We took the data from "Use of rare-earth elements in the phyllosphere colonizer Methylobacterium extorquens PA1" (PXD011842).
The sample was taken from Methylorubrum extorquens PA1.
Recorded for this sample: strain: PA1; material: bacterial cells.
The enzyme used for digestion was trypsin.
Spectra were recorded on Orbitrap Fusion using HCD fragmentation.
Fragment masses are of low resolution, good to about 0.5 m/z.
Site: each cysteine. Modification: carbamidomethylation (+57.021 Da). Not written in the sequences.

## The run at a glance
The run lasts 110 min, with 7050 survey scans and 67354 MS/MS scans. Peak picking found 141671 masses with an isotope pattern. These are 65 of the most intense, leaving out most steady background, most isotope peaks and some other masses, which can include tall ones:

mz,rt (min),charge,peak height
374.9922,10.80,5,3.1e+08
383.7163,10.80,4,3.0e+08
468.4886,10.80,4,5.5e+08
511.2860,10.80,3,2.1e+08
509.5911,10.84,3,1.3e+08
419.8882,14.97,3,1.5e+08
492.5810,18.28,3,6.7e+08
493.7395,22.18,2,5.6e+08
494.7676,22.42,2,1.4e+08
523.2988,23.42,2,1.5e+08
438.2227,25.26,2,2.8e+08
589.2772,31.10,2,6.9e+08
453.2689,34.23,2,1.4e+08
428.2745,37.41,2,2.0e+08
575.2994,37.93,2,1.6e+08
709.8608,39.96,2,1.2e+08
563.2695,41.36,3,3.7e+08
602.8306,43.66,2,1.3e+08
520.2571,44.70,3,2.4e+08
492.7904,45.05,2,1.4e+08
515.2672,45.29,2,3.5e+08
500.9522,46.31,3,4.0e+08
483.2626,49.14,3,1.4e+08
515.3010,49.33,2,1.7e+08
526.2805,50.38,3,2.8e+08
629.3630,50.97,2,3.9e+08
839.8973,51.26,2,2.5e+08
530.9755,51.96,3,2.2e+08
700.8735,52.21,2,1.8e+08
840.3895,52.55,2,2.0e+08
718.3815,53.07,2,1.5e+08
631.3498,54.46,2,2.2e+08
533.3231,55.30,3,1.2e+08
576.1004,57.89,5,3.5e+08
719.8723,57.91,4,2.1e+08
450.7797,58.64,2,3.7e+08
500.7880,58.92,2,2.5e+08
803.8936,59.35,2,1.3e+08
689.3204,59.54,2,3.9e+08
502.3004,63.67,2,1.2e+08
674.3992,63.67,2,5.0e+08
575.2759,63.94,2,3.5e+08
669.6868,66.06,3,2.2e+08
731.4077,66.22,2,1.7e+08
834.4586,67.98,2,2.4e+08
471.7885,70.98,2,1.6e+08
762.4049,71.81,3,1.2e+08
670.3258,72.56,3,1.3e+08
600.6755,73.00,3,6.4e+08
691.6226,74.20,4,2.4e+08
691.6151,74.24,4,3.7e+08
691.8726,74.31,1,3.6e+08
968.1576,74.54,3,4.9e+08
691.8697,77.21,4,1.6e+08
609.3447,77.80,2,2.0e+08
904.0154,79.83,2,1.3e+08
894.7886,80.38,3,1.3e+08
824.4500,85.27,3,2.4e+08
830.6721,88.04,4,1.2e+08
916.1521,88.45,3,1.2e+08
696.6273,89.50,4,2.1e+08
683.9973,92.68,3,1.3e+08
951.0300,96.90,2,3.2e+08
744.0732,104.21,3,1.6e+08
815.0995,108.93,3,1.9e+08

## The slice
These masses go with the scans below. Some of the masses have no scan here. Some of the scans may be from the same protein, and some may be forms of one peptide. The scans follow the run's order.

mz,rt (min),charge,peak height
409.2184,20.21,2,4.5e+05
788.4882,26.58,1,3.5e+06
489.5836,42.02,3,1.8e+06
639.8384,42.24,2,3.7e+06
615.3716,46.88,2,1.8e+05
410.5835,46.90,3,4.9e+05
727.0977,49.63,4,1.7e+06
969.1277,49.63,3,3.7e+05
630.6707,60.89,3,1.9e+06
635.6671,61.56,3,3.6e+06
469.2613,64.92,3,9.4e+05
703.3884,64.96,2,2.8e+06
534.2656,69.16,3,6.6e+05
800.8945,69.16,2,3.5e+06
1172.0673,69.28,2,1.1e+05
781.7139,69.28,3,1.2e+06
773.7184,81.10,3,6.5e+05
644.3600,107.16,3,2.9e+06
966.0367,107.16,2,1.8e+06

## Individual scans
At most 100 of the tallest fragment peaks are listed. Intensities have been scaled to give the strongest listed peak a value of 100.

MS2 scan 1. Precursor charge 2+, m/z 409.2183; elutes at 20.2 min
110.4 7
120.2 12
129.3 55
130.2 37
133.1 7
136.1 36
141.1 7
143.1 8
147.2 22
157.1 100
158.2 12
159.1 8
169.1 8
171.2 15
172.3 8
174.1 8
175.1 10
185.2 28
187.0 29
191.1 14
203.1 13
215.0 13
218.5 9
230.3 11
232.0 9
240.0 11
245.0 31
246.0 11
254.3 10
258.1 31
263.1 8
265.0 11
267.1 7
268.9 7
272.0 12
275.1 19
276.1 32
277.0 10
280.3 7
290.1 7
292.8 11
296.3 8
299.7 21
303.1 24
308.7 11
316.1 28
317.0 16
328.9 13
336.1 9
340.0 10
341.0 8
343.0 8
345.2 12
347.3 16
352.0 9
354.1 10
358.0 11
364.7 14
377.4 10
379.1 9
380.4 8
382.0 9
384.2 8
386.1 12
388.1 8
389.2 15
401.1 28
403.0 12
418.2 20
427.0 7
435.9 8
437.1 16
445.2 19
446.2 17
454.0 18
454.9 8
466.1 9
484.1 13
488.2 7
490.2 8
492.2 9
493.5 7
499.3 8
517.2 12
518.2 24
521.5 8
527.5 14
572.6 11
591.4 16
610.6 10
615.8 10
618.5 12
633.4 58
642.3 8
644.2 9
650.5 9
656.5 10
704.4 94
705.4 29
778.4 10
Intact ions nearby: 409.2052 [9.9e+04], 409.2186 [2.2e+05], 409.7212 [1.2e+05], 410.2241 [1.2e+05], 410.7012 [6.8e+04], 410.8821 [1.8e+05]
Candidate: IADEIEK [99%]
Source protein: DNA gyrase subunit B (gyrB, A0A2N9ARK0, Methylorubrum extorquens)
Labelled peaks:
mz,ion
147.2,y1
276.1,y2
389.2,y3
518.2,y4
633.4,y5
704.4,y6
185.2,b2
129.3,y1-H2O
157.1,a2
705.4,y6 M+1

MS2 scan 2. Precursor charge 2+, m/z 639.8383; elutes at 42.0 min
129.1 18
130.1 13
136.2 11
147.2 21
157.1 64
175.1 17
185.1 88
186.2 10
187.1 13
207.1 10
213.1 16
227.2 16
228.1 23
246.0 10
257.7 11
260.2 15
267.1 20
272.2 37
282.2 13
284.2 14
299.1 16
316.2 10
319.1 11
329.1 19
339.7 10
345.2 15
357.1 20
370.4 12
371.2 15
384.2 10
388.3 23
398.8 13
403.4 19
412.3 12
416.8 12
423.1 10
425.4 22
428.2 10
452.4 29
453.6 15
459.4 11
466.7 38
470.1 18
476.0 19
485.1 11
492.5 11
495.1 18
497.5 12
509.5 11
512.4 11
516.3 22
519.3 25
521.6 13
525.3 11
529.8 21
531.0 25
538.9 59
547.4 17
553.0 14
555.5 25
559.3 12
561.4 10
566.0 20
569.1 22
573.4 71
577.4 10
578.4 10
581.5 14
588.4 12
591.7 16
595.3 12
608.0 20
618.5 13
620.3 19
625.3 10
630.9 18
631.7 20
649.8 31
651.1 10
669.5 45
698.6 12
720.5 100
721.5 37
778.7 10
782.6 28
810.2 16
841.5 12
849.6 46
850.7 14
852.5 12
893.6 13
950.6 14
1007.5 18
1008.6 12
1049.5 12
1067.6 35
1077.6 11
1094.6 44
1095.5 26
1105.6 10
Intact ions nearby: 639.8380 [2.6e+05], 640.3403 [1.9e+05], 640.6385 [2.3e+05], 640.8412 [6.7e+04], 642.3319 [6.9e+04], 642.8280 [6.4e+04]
Candidate: LASGTEFGGAQLK [99%]
Source protein: DNA gyrase subunit B (gyrB, A0A2N9ARK0, Methylorubrum extorquens)
Labelled peaks:
mz,ion
147.2,y1
260.2,y2
388.3,y3
459.4,y4
516.3,y5
573.4,y6
720.5,y7
849.6,y8
425.4,y8²⁺
950.6,y9
476.0,y9²⁺
1007.5,y10
1094.6,y11
185.1,b2
272.2,b3
559.3,b6
129.1,y1-H2O
371.2,y3-NH3
1077.6,y11-NH3
412.3,b5-H2O
157.1,a2
630.9,p-H2O²⁺
721.5,y7 M+1
850.7,y8 M+1
1008.6,y10 M+1
1095.5,y11 M+1

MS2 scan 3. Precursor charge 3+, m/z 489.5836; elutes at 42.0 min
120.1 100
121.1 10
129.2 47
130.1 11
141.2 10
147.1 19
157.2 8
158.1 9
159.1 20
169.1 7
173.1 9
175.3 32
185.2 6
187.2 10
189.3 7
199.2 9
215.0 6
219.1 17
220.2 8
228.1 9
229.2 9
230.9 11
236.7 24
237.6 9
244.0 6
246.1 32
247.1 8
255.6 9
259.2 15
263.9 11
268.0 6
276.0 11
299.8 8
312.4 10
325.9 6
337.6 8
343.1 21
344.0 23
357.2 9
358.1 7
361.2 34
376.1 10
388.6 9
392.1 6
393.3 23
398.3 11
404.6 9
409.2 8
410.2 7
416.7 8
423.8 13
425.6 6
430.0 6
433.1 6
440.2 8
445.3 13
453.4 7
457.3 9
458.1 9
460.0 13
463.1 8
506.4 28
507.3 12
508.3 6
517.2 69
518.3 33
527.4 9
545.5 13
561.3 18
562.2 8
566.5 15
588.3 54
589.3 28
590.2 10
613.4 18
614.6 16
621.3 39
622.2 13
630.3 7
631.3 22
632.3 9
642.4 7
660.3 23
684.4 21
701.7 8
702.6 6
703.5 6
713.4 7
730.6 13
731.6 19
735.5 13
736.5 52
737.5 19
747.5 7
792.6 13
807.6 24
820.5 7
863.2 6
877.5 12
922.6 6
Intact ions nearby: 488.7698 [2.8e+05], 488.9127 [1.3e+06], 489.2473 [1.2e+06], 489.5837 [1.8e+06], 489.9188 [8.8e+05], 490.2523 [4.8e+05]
Candidate: VKDTTDADDLFVK [99%]
Source protein: DNA gyrase subunit B (gyrB, A0A2N9ARK0, Methylorubrum extorquens)
Labelled peaks:
mz,ion
147.1,y1
246.1,y2
393.3,y3
506.4,y4
621.3,y5
736.5,y6
807.6,y7
404.6,y7²⁺
922.6,y8
684.4,y12²⁺
343.1,b3
660.3,b6
423.8,b8²⁺
129.2,y1-H2O
642.4,b6-H2O
713.4,b7-H2O
228.1,b2 or y2-H2O
120.1,imm F
507.3,y4 M+1
622.2,y5 M+1
737.5,y6 M+1

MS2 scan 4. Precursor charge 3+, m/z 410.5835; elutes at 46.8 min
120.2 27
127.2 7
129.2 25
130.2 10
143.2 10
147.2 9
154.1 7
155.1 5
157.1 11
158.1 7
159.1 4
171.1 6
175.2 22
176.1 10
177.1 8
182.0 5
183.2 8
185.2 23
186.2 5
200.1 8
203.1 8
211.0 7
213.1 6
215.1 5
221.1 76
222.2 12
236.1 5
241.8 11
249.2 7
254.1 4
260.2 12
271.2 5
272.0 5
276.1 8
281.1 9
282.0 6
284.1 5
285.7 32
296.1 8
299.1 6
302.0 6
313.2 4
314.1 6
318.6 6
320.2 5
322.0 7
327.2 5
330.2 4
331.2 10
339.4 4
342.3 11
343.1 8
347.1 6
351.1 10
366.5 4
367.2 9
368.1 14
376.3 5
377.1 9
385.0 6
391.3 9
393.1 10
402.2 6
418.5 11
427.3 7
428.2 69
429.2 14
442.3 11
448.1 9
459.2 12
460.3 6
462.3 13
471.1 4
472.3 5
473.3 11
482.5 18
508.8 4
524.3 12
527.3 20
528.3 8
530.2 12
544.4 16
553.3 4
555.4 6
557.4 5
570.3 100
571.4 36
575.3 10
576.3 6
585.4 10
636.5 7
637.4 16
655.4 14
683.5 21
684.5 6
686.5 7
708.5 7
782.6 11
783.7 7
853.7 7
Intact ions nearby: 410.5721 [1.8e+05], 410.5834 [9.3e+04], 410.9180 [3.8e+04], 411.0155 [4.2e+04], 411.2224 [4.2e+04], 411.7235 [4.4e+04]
Candidate: TFQAVLPLRGK [85%]; else something unlisted [15%]
Source protein: DNA gyrase subunit B (gyrB, A0A2N9ARK0, Methylorubrum extorquens)
Labelled peaks:
mz,ion
147.2,y1
473.3,y4
570.3,y5
285.7,y5²⁺
683.5,y6
782.6,y7
853.7,y8
249.2,b2
448.1,b4
129.2,y1-H2O
221.1,a2
342.3,y6²⁺ or y3-H2O
377.1,b3 or y10³⁺
120.2,imm F
571.4,y5 M+1
684.5,y6 M+1
783.7,y7 M+1

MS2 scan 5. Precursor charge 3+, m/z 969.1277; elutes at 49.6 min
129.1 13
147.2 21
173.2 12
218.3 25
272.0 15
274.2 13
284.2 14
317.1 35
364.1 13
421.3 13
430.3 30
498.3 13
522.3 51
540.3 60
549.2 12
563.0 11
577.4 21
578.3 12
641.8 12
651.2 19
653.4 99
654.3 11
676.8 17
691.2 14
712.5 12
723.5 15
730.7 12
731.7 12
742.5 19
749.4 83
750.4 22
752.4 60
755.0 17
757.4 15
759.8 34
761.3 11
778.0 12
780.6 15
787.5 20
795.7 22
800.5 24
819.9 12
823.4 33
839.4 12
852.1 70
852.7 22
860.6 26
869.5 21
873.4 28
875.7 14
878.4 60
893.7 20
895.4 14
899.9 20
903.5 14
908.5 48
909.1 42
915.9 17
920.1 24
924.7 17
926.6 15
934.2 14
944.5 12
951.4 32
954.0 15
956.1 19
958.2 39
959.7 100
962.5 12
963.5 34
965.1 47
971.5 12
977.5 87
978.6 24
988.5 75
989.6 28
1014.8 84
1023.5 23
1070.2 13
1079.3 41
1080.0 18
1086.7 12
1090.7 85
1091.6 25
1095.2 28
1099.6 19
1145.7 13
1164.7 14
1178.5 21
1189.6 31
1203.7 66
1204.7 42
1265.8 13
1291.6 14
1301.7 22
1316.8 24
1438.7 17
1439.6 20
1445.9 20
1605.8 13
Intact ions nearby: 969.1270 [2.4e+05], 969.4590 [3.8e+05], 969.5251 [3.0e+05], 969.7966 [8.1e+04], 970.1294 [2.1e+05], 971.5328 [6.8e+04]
Candidate: LADCQERDPSKCELLLVEGDSAGGSAK [99%]
Source protein: DNA gyrase subunit B (gyrB, A0A2N9ARK0, Methylorubrum extorquens)
Labelled peaks:
mz,ion
147.2,y1
218.3,y2
577.4,y7
749.4,y9
878.4,y10
977.5,y11
1090.7,y12
1203.7,y13
1316.8,y14
1445.9,y15
723.5,y15²⁺
1605.8,y16
959.7,y19²⁺
1095.2,y21²⁺
873.4,b7
988.5,b8
852.1,b14²⁺
908.5,b15²⁺
965.1,b16²⁺
1014.8,b17²⁺
1079.3,b18²⁺
129.1,y1-H2O
971.5,b8-NH3
956.1,b16-H2O²⁺
1070.2,b18-H2O²⁺
730.7,y21³⁺ or b12²⁺
963.5,p-H2O³⁺
750.4,y9 M+1
978.6,y11 M+1
989.6,b8 M+1
1091.6,y12 M+1
1204.7,y13 M+1

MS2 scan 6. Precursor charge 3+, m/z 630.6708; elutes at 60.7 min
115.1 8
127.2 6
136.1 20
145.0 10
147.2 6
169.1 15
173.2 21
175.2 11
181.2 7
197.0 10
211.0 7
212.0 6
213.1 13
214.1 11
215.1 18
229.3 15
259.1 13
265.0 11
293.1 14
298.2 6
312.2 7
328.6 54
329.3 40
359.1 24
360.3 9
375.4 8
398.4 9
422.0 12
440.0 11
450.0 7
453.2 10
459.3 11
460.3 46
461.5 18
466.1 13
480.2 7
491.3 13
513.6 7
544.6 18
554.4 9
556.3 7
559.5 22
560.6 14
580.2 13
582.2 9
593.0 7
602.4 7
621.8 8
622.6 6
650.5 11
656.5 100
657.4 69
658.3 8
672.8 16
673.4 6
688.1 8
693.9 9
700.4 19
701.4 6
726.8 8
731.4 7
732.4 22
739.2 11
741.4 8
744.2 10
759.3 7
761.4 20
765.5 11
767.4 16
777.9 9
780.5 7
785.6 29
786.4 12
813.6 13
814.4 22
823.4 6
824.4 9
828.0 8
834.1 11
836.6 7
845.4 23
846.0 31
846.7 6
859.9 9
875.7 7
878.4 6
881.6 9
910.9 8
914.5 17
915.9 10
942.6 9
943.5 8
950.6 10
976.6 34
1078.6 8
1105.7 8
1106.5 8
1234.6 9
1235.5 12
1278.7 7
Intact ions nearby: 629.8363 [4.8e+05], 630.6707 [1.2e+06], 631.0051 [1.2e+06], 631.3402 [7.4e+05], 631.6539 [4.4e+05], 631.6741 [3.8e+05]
Candidate: AETLREIYEEPVTLAR [99%]
Source protein: DNA gyrase subunit B (gyrB, A0A2N9ARK0, Methylorubrum extorquens)
Labelled peaks:
mz,ion
175.2,y1
460.3,y4
559.5,y5
656.5,y6
328.6,y6²⁺
785.6,y7
914.5,y8
845.4,y14²⁺
700.4,b6
813.6,b7
976.6,b8
1105.7,b9
1234.6,b10
836.6,y14-H2O²⁺
173.2,a2
136.1,imm Y
701.4,b6 M+1

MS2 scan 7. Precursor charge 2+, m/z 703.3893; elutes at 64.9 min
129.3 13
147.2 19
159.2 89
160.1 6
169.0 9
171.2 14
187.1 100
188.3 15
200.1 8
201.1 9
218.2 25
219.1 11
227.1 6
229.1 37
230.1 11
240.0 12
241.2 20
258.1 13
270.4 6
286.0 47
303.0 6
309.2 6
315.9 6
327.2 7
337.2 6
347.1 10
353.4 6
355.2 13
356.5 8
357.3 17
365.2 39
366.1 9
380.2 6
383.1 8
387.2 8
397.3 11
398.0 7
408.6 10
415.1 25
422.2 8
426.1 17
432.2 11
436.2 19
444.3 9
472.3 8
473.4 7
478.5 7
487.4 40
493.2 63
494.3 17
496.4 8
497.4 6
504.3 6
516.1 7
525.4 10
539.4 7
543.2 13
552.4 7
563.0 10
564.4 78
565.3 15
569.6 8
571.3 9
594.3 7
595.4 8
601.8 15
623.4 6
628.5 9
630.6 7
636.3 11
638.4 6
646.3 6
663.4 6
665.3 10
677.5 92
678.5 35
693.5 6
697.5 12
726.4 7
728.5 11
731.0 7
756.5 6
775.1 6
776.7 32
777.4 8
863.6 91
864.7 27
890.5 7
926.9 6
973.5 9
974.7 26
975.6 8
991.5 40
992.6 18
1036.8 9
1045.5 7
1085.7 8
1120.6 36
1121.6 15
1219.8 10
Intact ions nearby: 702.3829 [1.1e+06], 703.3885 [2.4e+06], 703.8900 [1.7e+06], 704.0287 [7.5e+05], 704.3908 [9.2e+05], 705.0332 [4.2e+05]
Candidate: SVVEQSVLAGAFAK [99%]
Source protein: DNA gyrase subunit B (gyrB, A0A2N9ARK0, Methylorubrum extorquens)
Labelled peaks:
mz,ion
147.2,y1
218.2,y2
365.2,y3
436.2,y4
493.2,y5
564.4,y6
677.5,y7
776.7,y8
863.6,y9
432.2,y9²⁺
991.5,y10
496.4,y10²⁺
1120.6,y11
1219.8,y12
187.1,b2
286.0,b3
415.1,b4
543.2,b5
200.1,y2-H2O
201.1,y2-NH3
973.5,y10-H2O
169.0,b2-H2O
397.3,b4-H2O
525.4,b5-H2O
159.2,a2
258.1,a3
387.2,a4
366.1,y3 M+1
494.3,y5 M+1
565.3,y6 M+1
678.5,y7 M+1
864.7,y9 M+1
992.6,y10 M+1
1121.6,y11 M+1

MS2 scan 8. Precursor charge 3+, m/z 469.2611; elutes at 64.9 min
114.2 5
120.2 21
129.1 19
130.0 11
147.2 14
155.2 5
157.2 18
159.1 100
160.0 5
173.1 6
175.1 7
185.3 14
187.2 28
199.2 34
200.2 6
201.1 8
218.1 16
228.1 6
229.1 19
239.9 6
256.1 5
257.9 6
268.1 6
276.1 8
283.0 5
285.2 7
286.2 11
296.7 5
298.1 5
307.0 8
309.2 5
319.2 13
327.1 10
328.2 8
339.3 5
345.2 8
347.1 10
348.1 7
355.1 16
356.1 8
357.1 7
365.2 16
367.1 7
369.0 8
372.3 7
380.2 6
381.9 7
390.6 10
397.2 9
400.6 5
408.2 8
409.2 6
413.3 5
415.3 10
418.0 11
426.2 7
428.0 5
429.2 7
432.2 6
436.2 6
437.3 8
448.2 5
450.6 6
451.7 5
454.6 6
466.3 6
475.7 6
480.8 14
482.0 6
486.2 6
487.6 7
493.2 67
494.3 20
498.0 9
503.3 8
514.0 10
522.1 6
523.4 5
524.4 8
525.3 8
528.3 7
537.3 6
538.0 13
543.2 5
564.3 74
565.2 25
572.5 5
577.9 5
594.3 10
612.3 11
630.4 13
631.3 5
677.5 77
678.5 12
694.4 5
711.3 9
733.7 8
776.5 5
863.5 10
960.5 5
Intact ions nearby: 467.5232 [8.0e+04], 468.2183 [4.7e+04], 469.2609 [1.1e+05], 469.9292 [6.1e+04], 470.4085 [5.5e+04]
Same neutral mass as scan 7, in a different charge state and at about the same time. Recurring here: that scan's y3, y4, y5, y6, y7, y8, y9 and y9²⁺.
Candidate: SVVEQSVLAGAFAK [99%]
Source protein: DNA gyrase subunit B (gyrB, A0A2N9ARK0, Methylorubrum extorquens)
Labelled peaks:
mz,ion
147.2,y1
218.1,y2
365.2,y3
436.2,y4
493.2,y5
564.3,y6
677.5,y7
339.3,y7²⁺
776.5,y8
863.5,y9
432.2,y9²⁺
187.2,b2
286.2,b3
415.3,b4
543.2,b5
129.1,y1-H2O
201.1,y2-NH3
397.2,b4-H2O
525.3,b5-H2O
612.3,b6-H2O
159.1,a2
630.4,b13²⁺ or b6
120.2,imm F
494.3,y5 M+1
565.2,y6 M+1
678.5,y7 M+1

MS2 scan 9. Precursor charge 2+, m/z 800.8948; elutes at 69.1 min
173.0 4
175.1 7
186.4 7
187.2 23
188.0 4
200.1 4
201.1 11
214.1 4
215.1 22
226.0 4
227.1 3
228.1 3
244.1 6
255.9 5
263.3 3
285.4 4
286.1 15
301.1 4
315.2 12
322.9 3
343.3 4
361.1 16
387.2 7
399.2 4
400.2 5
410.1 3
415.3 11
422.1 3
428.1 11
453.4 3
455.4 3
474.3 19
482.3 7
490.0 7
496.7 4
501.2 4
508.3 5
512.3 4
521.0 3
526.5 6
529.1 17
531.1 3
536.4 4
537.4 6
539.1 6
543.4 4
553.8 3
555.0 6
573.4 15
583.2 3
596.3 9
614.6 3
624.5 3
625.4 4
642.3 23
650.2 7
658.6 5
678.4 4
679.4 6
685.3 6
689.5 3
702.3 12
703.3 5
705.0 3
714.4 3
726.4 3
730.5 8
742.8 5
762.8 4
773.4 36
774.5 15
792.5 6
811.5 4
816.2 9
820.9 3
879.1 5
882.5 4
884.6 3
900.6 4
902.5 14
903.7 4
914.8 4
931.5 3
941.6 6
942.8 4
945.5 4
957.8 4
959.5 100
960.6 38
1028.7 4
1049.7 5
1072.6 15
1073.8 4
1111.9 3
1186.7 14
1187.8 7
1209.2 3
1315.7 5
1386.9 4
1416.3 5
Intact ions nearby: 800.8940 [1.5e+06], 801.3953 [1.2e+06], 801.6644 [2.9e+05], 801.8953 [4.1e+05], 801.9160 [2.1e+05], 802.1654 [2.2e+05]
Candidate: DVAENLGEAEVLADR [99%]
Source protein: DNA gyrase subunit B (gyrB, A0A2N9ARK0, Methylorubrum extorquens)
Labelled peaks:
mz,ion
175.1,y1
361.1,y3
474.3,y4
573.4,y5
702.3,y6
773.4,y7
902.5,y8
959.5,y9
1072.6,y10
1186.7,y11
1315.7,y12
215.1,b2
286.1,b3
415.3,b4
529.1,b5
642.3,b6
343.3,y3-H2O
941.6,y9-H2O
512.3,b5-NH3
811.5,b8-NH3
882.5,b9-NH3
187.2,a2
501.2,a5
703.3,y6 M+1
774.5,y7 M+1
960.6,y9 M+1
1073.8,y10 M+1
1187.8,y11 M+1

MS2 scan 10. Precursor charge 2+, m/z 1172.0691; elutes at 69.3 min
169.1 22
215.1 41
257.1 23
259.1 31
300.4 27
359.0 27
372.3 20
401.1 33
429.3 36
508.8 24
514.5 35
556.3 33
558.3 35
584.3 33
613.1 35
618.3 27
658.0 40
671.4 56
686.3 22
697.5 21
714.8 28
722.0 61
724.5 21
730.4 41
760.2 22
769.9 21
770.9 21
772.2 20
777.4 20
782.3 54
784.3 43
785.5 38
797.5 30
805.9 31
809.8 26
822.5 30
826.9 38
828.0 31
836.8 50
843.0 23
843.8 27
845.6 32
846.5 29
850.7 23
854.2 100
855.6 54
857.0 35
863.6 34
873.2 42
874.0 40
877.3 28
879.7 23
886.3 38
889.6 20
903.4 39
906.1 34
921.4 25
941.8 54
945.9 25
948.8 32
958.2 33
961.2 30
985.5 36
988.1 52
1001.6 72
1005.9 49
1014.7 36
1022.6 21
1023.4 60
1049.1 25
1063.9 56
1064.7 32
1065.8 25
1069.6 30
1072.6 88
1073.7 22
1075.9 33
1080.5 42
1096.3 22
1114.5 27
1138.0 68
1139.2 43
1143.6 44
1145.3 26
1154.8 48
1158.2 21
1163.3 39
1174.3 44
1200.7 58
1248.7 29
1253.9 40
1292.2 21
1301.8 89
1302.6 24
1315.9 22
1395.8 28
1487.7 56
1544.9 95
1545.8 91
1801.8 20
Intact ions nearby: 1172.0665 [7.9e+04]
Candidate: IADEIEKGWTGAASEGGYVFSR [99%]
Source protein: DNA gyrase subunit B (gyrB, A0A2N9ARK0, Methylorubrum extorquens)
Labelled peaks:
mz,ion
785.5,y7
1001.6,y9
1072.6,y10
1200.7,y12
1301.8,y13
1487.7,y14
1544.9,y15
1801.8,y17
958.2,y18²⁺
1022.6,y19²⁺
300.4,b3
429.3,b4
671.4,y5 or b6
1143.6,y11 or b10
1163.3,p-H2O²⁺
1073.7,y10 M+1
1545.8,y15 M+1

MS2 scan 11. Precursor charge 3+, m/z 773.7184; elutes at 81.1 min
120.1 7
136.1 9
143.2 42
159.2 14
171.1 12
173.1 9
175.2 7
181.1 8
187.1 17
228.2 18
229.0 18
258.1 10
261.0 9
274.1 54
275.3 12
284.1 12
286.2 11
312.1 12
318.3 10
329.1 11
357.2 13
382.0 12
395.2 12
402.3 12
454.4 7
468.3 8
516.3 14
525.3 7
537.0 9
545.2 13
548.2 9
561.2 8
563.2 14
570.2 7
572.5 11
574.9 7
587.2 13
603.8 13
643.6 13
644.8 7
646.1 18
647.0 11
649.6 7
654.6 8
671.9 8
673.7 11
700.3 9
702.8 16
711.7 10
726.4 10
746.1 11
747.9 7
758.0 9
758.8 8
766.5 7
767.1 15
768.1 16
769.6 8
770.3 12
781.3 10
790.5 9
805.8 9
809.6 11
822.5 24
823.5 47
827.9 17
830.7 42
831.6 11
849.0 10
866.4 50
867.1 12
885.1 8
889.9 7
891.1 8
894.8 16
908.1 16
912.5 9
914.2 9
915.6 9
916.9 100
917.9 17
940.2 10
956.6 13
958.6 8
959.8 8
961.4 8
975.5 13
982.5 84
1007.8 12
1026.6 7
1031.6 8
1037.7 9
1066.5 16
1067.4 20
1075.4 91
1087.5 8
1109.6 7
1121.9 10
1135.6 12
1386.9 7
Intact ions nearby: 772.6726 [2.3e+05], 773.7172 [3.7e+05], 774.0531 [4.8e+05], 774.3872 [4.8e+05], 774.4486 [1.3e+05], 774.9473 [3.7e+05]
Candidate: GLGEMTAQQLWETTLDRDVR [99%]
Source protein: DNA gyrase subunit B (gyrB, A0A2N9ARK0, Methylorubrum extorquens)
Labelled peaks:
mz,ion
175.2,y1
274.1,y2
545.2,y4
975.5,y8
646.1,y10²⁺
702.8,y11²⁺
766.5,y12²⁺
866.4,y14²⁺
916.9,y15²⁺
1075.4,y18²⁺
171.1,b2
228.2,b3
357.2,b4
958.6,y8-NH3
1087.5,y9-NH3
770.3,b8-H2O
143.2,a2
830.7,y13²⁺ or b15²⁺
768.1,p-H2O³⁺
159.2,imm W

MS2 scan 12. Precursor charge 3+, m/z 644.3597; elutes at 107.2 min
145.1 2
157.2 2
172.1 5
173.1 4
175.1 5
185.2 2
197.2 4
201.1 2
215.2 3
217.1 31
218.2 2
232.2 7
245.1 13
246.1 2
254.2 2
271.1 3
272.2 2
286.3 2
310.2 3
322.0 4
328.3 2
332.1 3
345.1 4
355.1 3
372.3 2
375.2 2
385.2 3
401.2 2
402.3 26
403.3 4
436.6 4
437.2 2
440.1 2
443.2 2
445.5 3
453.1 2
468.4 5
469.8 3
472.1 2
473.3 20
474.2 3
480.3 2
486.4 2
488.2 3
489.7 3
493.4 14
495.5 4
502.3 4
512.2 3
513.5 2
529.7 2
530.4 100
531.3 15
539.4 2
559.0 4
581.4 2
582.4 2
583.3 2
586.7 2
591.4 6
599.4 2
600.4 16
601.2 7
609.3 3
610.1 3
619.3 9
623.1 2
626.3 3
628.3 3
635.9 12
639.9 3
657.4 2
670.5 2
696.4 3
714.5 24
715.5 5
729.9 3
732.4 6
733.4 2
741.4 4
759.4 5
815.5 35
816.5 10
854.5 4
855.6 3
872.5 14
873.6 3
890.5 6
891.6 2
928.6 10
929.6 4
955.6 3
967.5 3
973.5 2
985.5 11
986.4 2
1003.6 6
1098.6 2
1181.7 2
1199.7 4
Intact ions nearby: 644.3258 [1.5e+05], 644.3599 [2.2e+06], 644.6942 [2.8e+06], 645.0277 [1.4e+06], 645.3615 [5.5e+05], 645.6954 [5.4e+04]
Candidate: MLSSAEIGTLITALGAGIGR [99%]
Source protein: DNA gyrase subunit B (gyrB, A0A2N9ARK0, Methylorubrum extorquens)
Labelled peaks:
mz,ion
175.1,y1
232.2,y2
402.3,y4
473.3,y5
530.4,y6
714.5,y8
815.5,y9
928.6,y10
245.1,b2
332.1,b3
619.3,b6
732.4,b7
890.5,b9
1003.6,b10
502.3,b10²⁺
157.2,y1-H2O
215.2,y2-NH3
385.2,y4-NH3
872.5,b9-H2O
985.5,b10-H2O
493.4,b10-H2O²⁺
635.9,b13-H2O²⁺
217.1,a2
600.4,y13²⁺ or b12-H2O²⁺
403.3,y4 M+1
474.2,y5 M+1
531.3,y6 M+1
715.5,y8 M+1
733.4,b7 M+1
816.5,y9 M+1
873.6,b9-H2O M+1
891.6,b9 M+1
929.6,y10 M+1
986.4,b10-H2O M+1

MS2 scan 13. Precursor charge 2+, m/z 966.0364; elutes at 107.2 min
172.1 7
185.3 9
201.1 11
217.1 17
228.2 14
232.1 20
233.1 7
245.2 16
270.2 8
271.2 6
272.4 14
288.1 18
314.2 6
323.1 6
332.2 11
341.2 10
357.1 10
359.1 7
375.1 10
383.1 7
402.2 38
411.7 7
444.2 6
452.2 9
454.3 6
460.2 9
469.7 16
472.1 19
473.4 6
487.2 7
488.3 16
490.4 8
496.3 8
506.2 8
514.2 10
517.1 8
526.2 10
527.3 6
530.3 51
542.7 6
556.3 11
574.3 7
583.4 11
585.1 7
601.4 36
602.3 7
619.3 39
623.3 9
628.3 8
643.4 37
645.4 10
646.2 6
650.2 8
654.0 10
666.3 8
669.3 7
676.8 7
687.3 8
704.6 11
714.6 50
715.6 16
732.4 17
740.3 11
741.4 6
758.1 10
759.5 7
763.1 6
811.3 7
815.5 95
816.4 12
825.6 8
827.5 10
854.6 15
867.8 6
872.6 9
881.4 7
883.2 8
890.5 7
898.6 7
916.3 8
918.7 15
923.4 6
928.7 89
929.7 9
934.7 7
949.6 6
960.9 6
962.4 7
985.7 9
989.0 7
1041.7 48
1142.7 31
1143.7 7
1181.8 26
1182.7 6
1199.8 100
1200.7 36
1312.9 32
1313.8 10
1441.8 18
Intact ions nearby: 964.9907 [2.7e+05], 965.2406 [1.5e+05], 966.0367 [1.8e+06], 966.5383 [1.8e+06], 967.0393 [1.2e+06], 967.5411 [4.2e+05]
Same neutral mass as scan 12, at another charge and at about the same time. Recurring here: scan 12's b9, y2, y4, y5, y6, y8, y9 and y10.
Candidate: MLSSAEIGTLITALGAGIGR [99%]
Source protein: DNA gyrase subunit B (gyrB, A0A2N9ARK0, Methylorubrum extorquens)
Labelled peaks:
mz,ion
232.1,y2
402.2,y4
473.4,y5
530.3,y6
643.4,y7
714.6,y8
815.5,y9
928.7,y10
1041.7,y11
1142.7,y12
1199.8,y13
1312.9,y14
1441.8,y15
245.2,b2
332.2,b3
490.4,b5
619.3,b6
732.4,b7
890.5,b9
314.2,b3-H2O
601.4,b6-H2O
217.1,a2
715.6,y8 M+1
816.4,y9 M+1
929.7,y10 M+1
1143.7,y12 M+1
1200.7,y13 M+1
1313.8,y14 M+1

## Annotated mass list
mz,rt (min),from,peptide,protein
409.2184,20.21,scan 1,IADEIEK,gyrB
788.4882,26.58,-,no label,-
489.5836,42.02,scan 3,VKDTTDADDLFVK,gyrB
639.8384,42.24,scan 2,LASGTEFGGAQLK,gyrB
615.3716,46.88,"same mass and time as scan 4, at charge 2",TFQAVLPLRGK,gyrB
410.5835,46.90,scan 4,TFQAVLPLRGK,gyrB
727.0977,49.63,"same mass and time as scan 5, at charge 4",LADCQERDPSKCELLLVEGDSAGGSAK,gyrB
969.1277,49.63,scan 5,LADCQERDPSKCELLLVEGDSAGGSAK,gyrB
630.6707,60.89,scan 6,AETLREIYEEPVTLAR,gyrB
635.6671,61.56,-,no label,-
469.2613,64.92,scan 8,SVVEQSVLAGAFAK,gyrB
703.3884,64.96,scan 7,SVVEQSVLAGAFAK,gyrB
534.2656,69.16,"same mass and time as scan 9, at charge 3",DVAENLGEAEVLADR,gyrB
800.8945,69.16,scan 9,DVAENLGEAEVLADR,gyrB
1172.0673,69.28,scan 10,IADEIEKGWTGAASEGGYVFSR,gyrB
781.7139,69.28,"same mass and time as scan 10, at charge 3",IADEIEKGWTGAASEGGYVFSR,gyrB
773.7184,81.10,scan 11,GLGEMTAQQLWETTLDRDVR,gyrB
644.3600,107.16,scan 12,MLSSAEIGTLITALGAGIGR,gyrB
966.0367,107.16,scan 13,MLSSAEIGTLITALGAGIGR,gyrB

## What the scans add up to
- Scans 1, 2, 3, 4, 5, 6, 7, 8, 9, 10, 11, 12 and 13: 11 peptides of DNA gyrase subunit B (gyrB, A0A2N9ARK0, Methylorubrum extorquens). These scans cover residues 419-445, 451-461, 473-492, 585-597, 620-648, 656-677, 705-720, 752-771 and 778-790 of its 815 residues.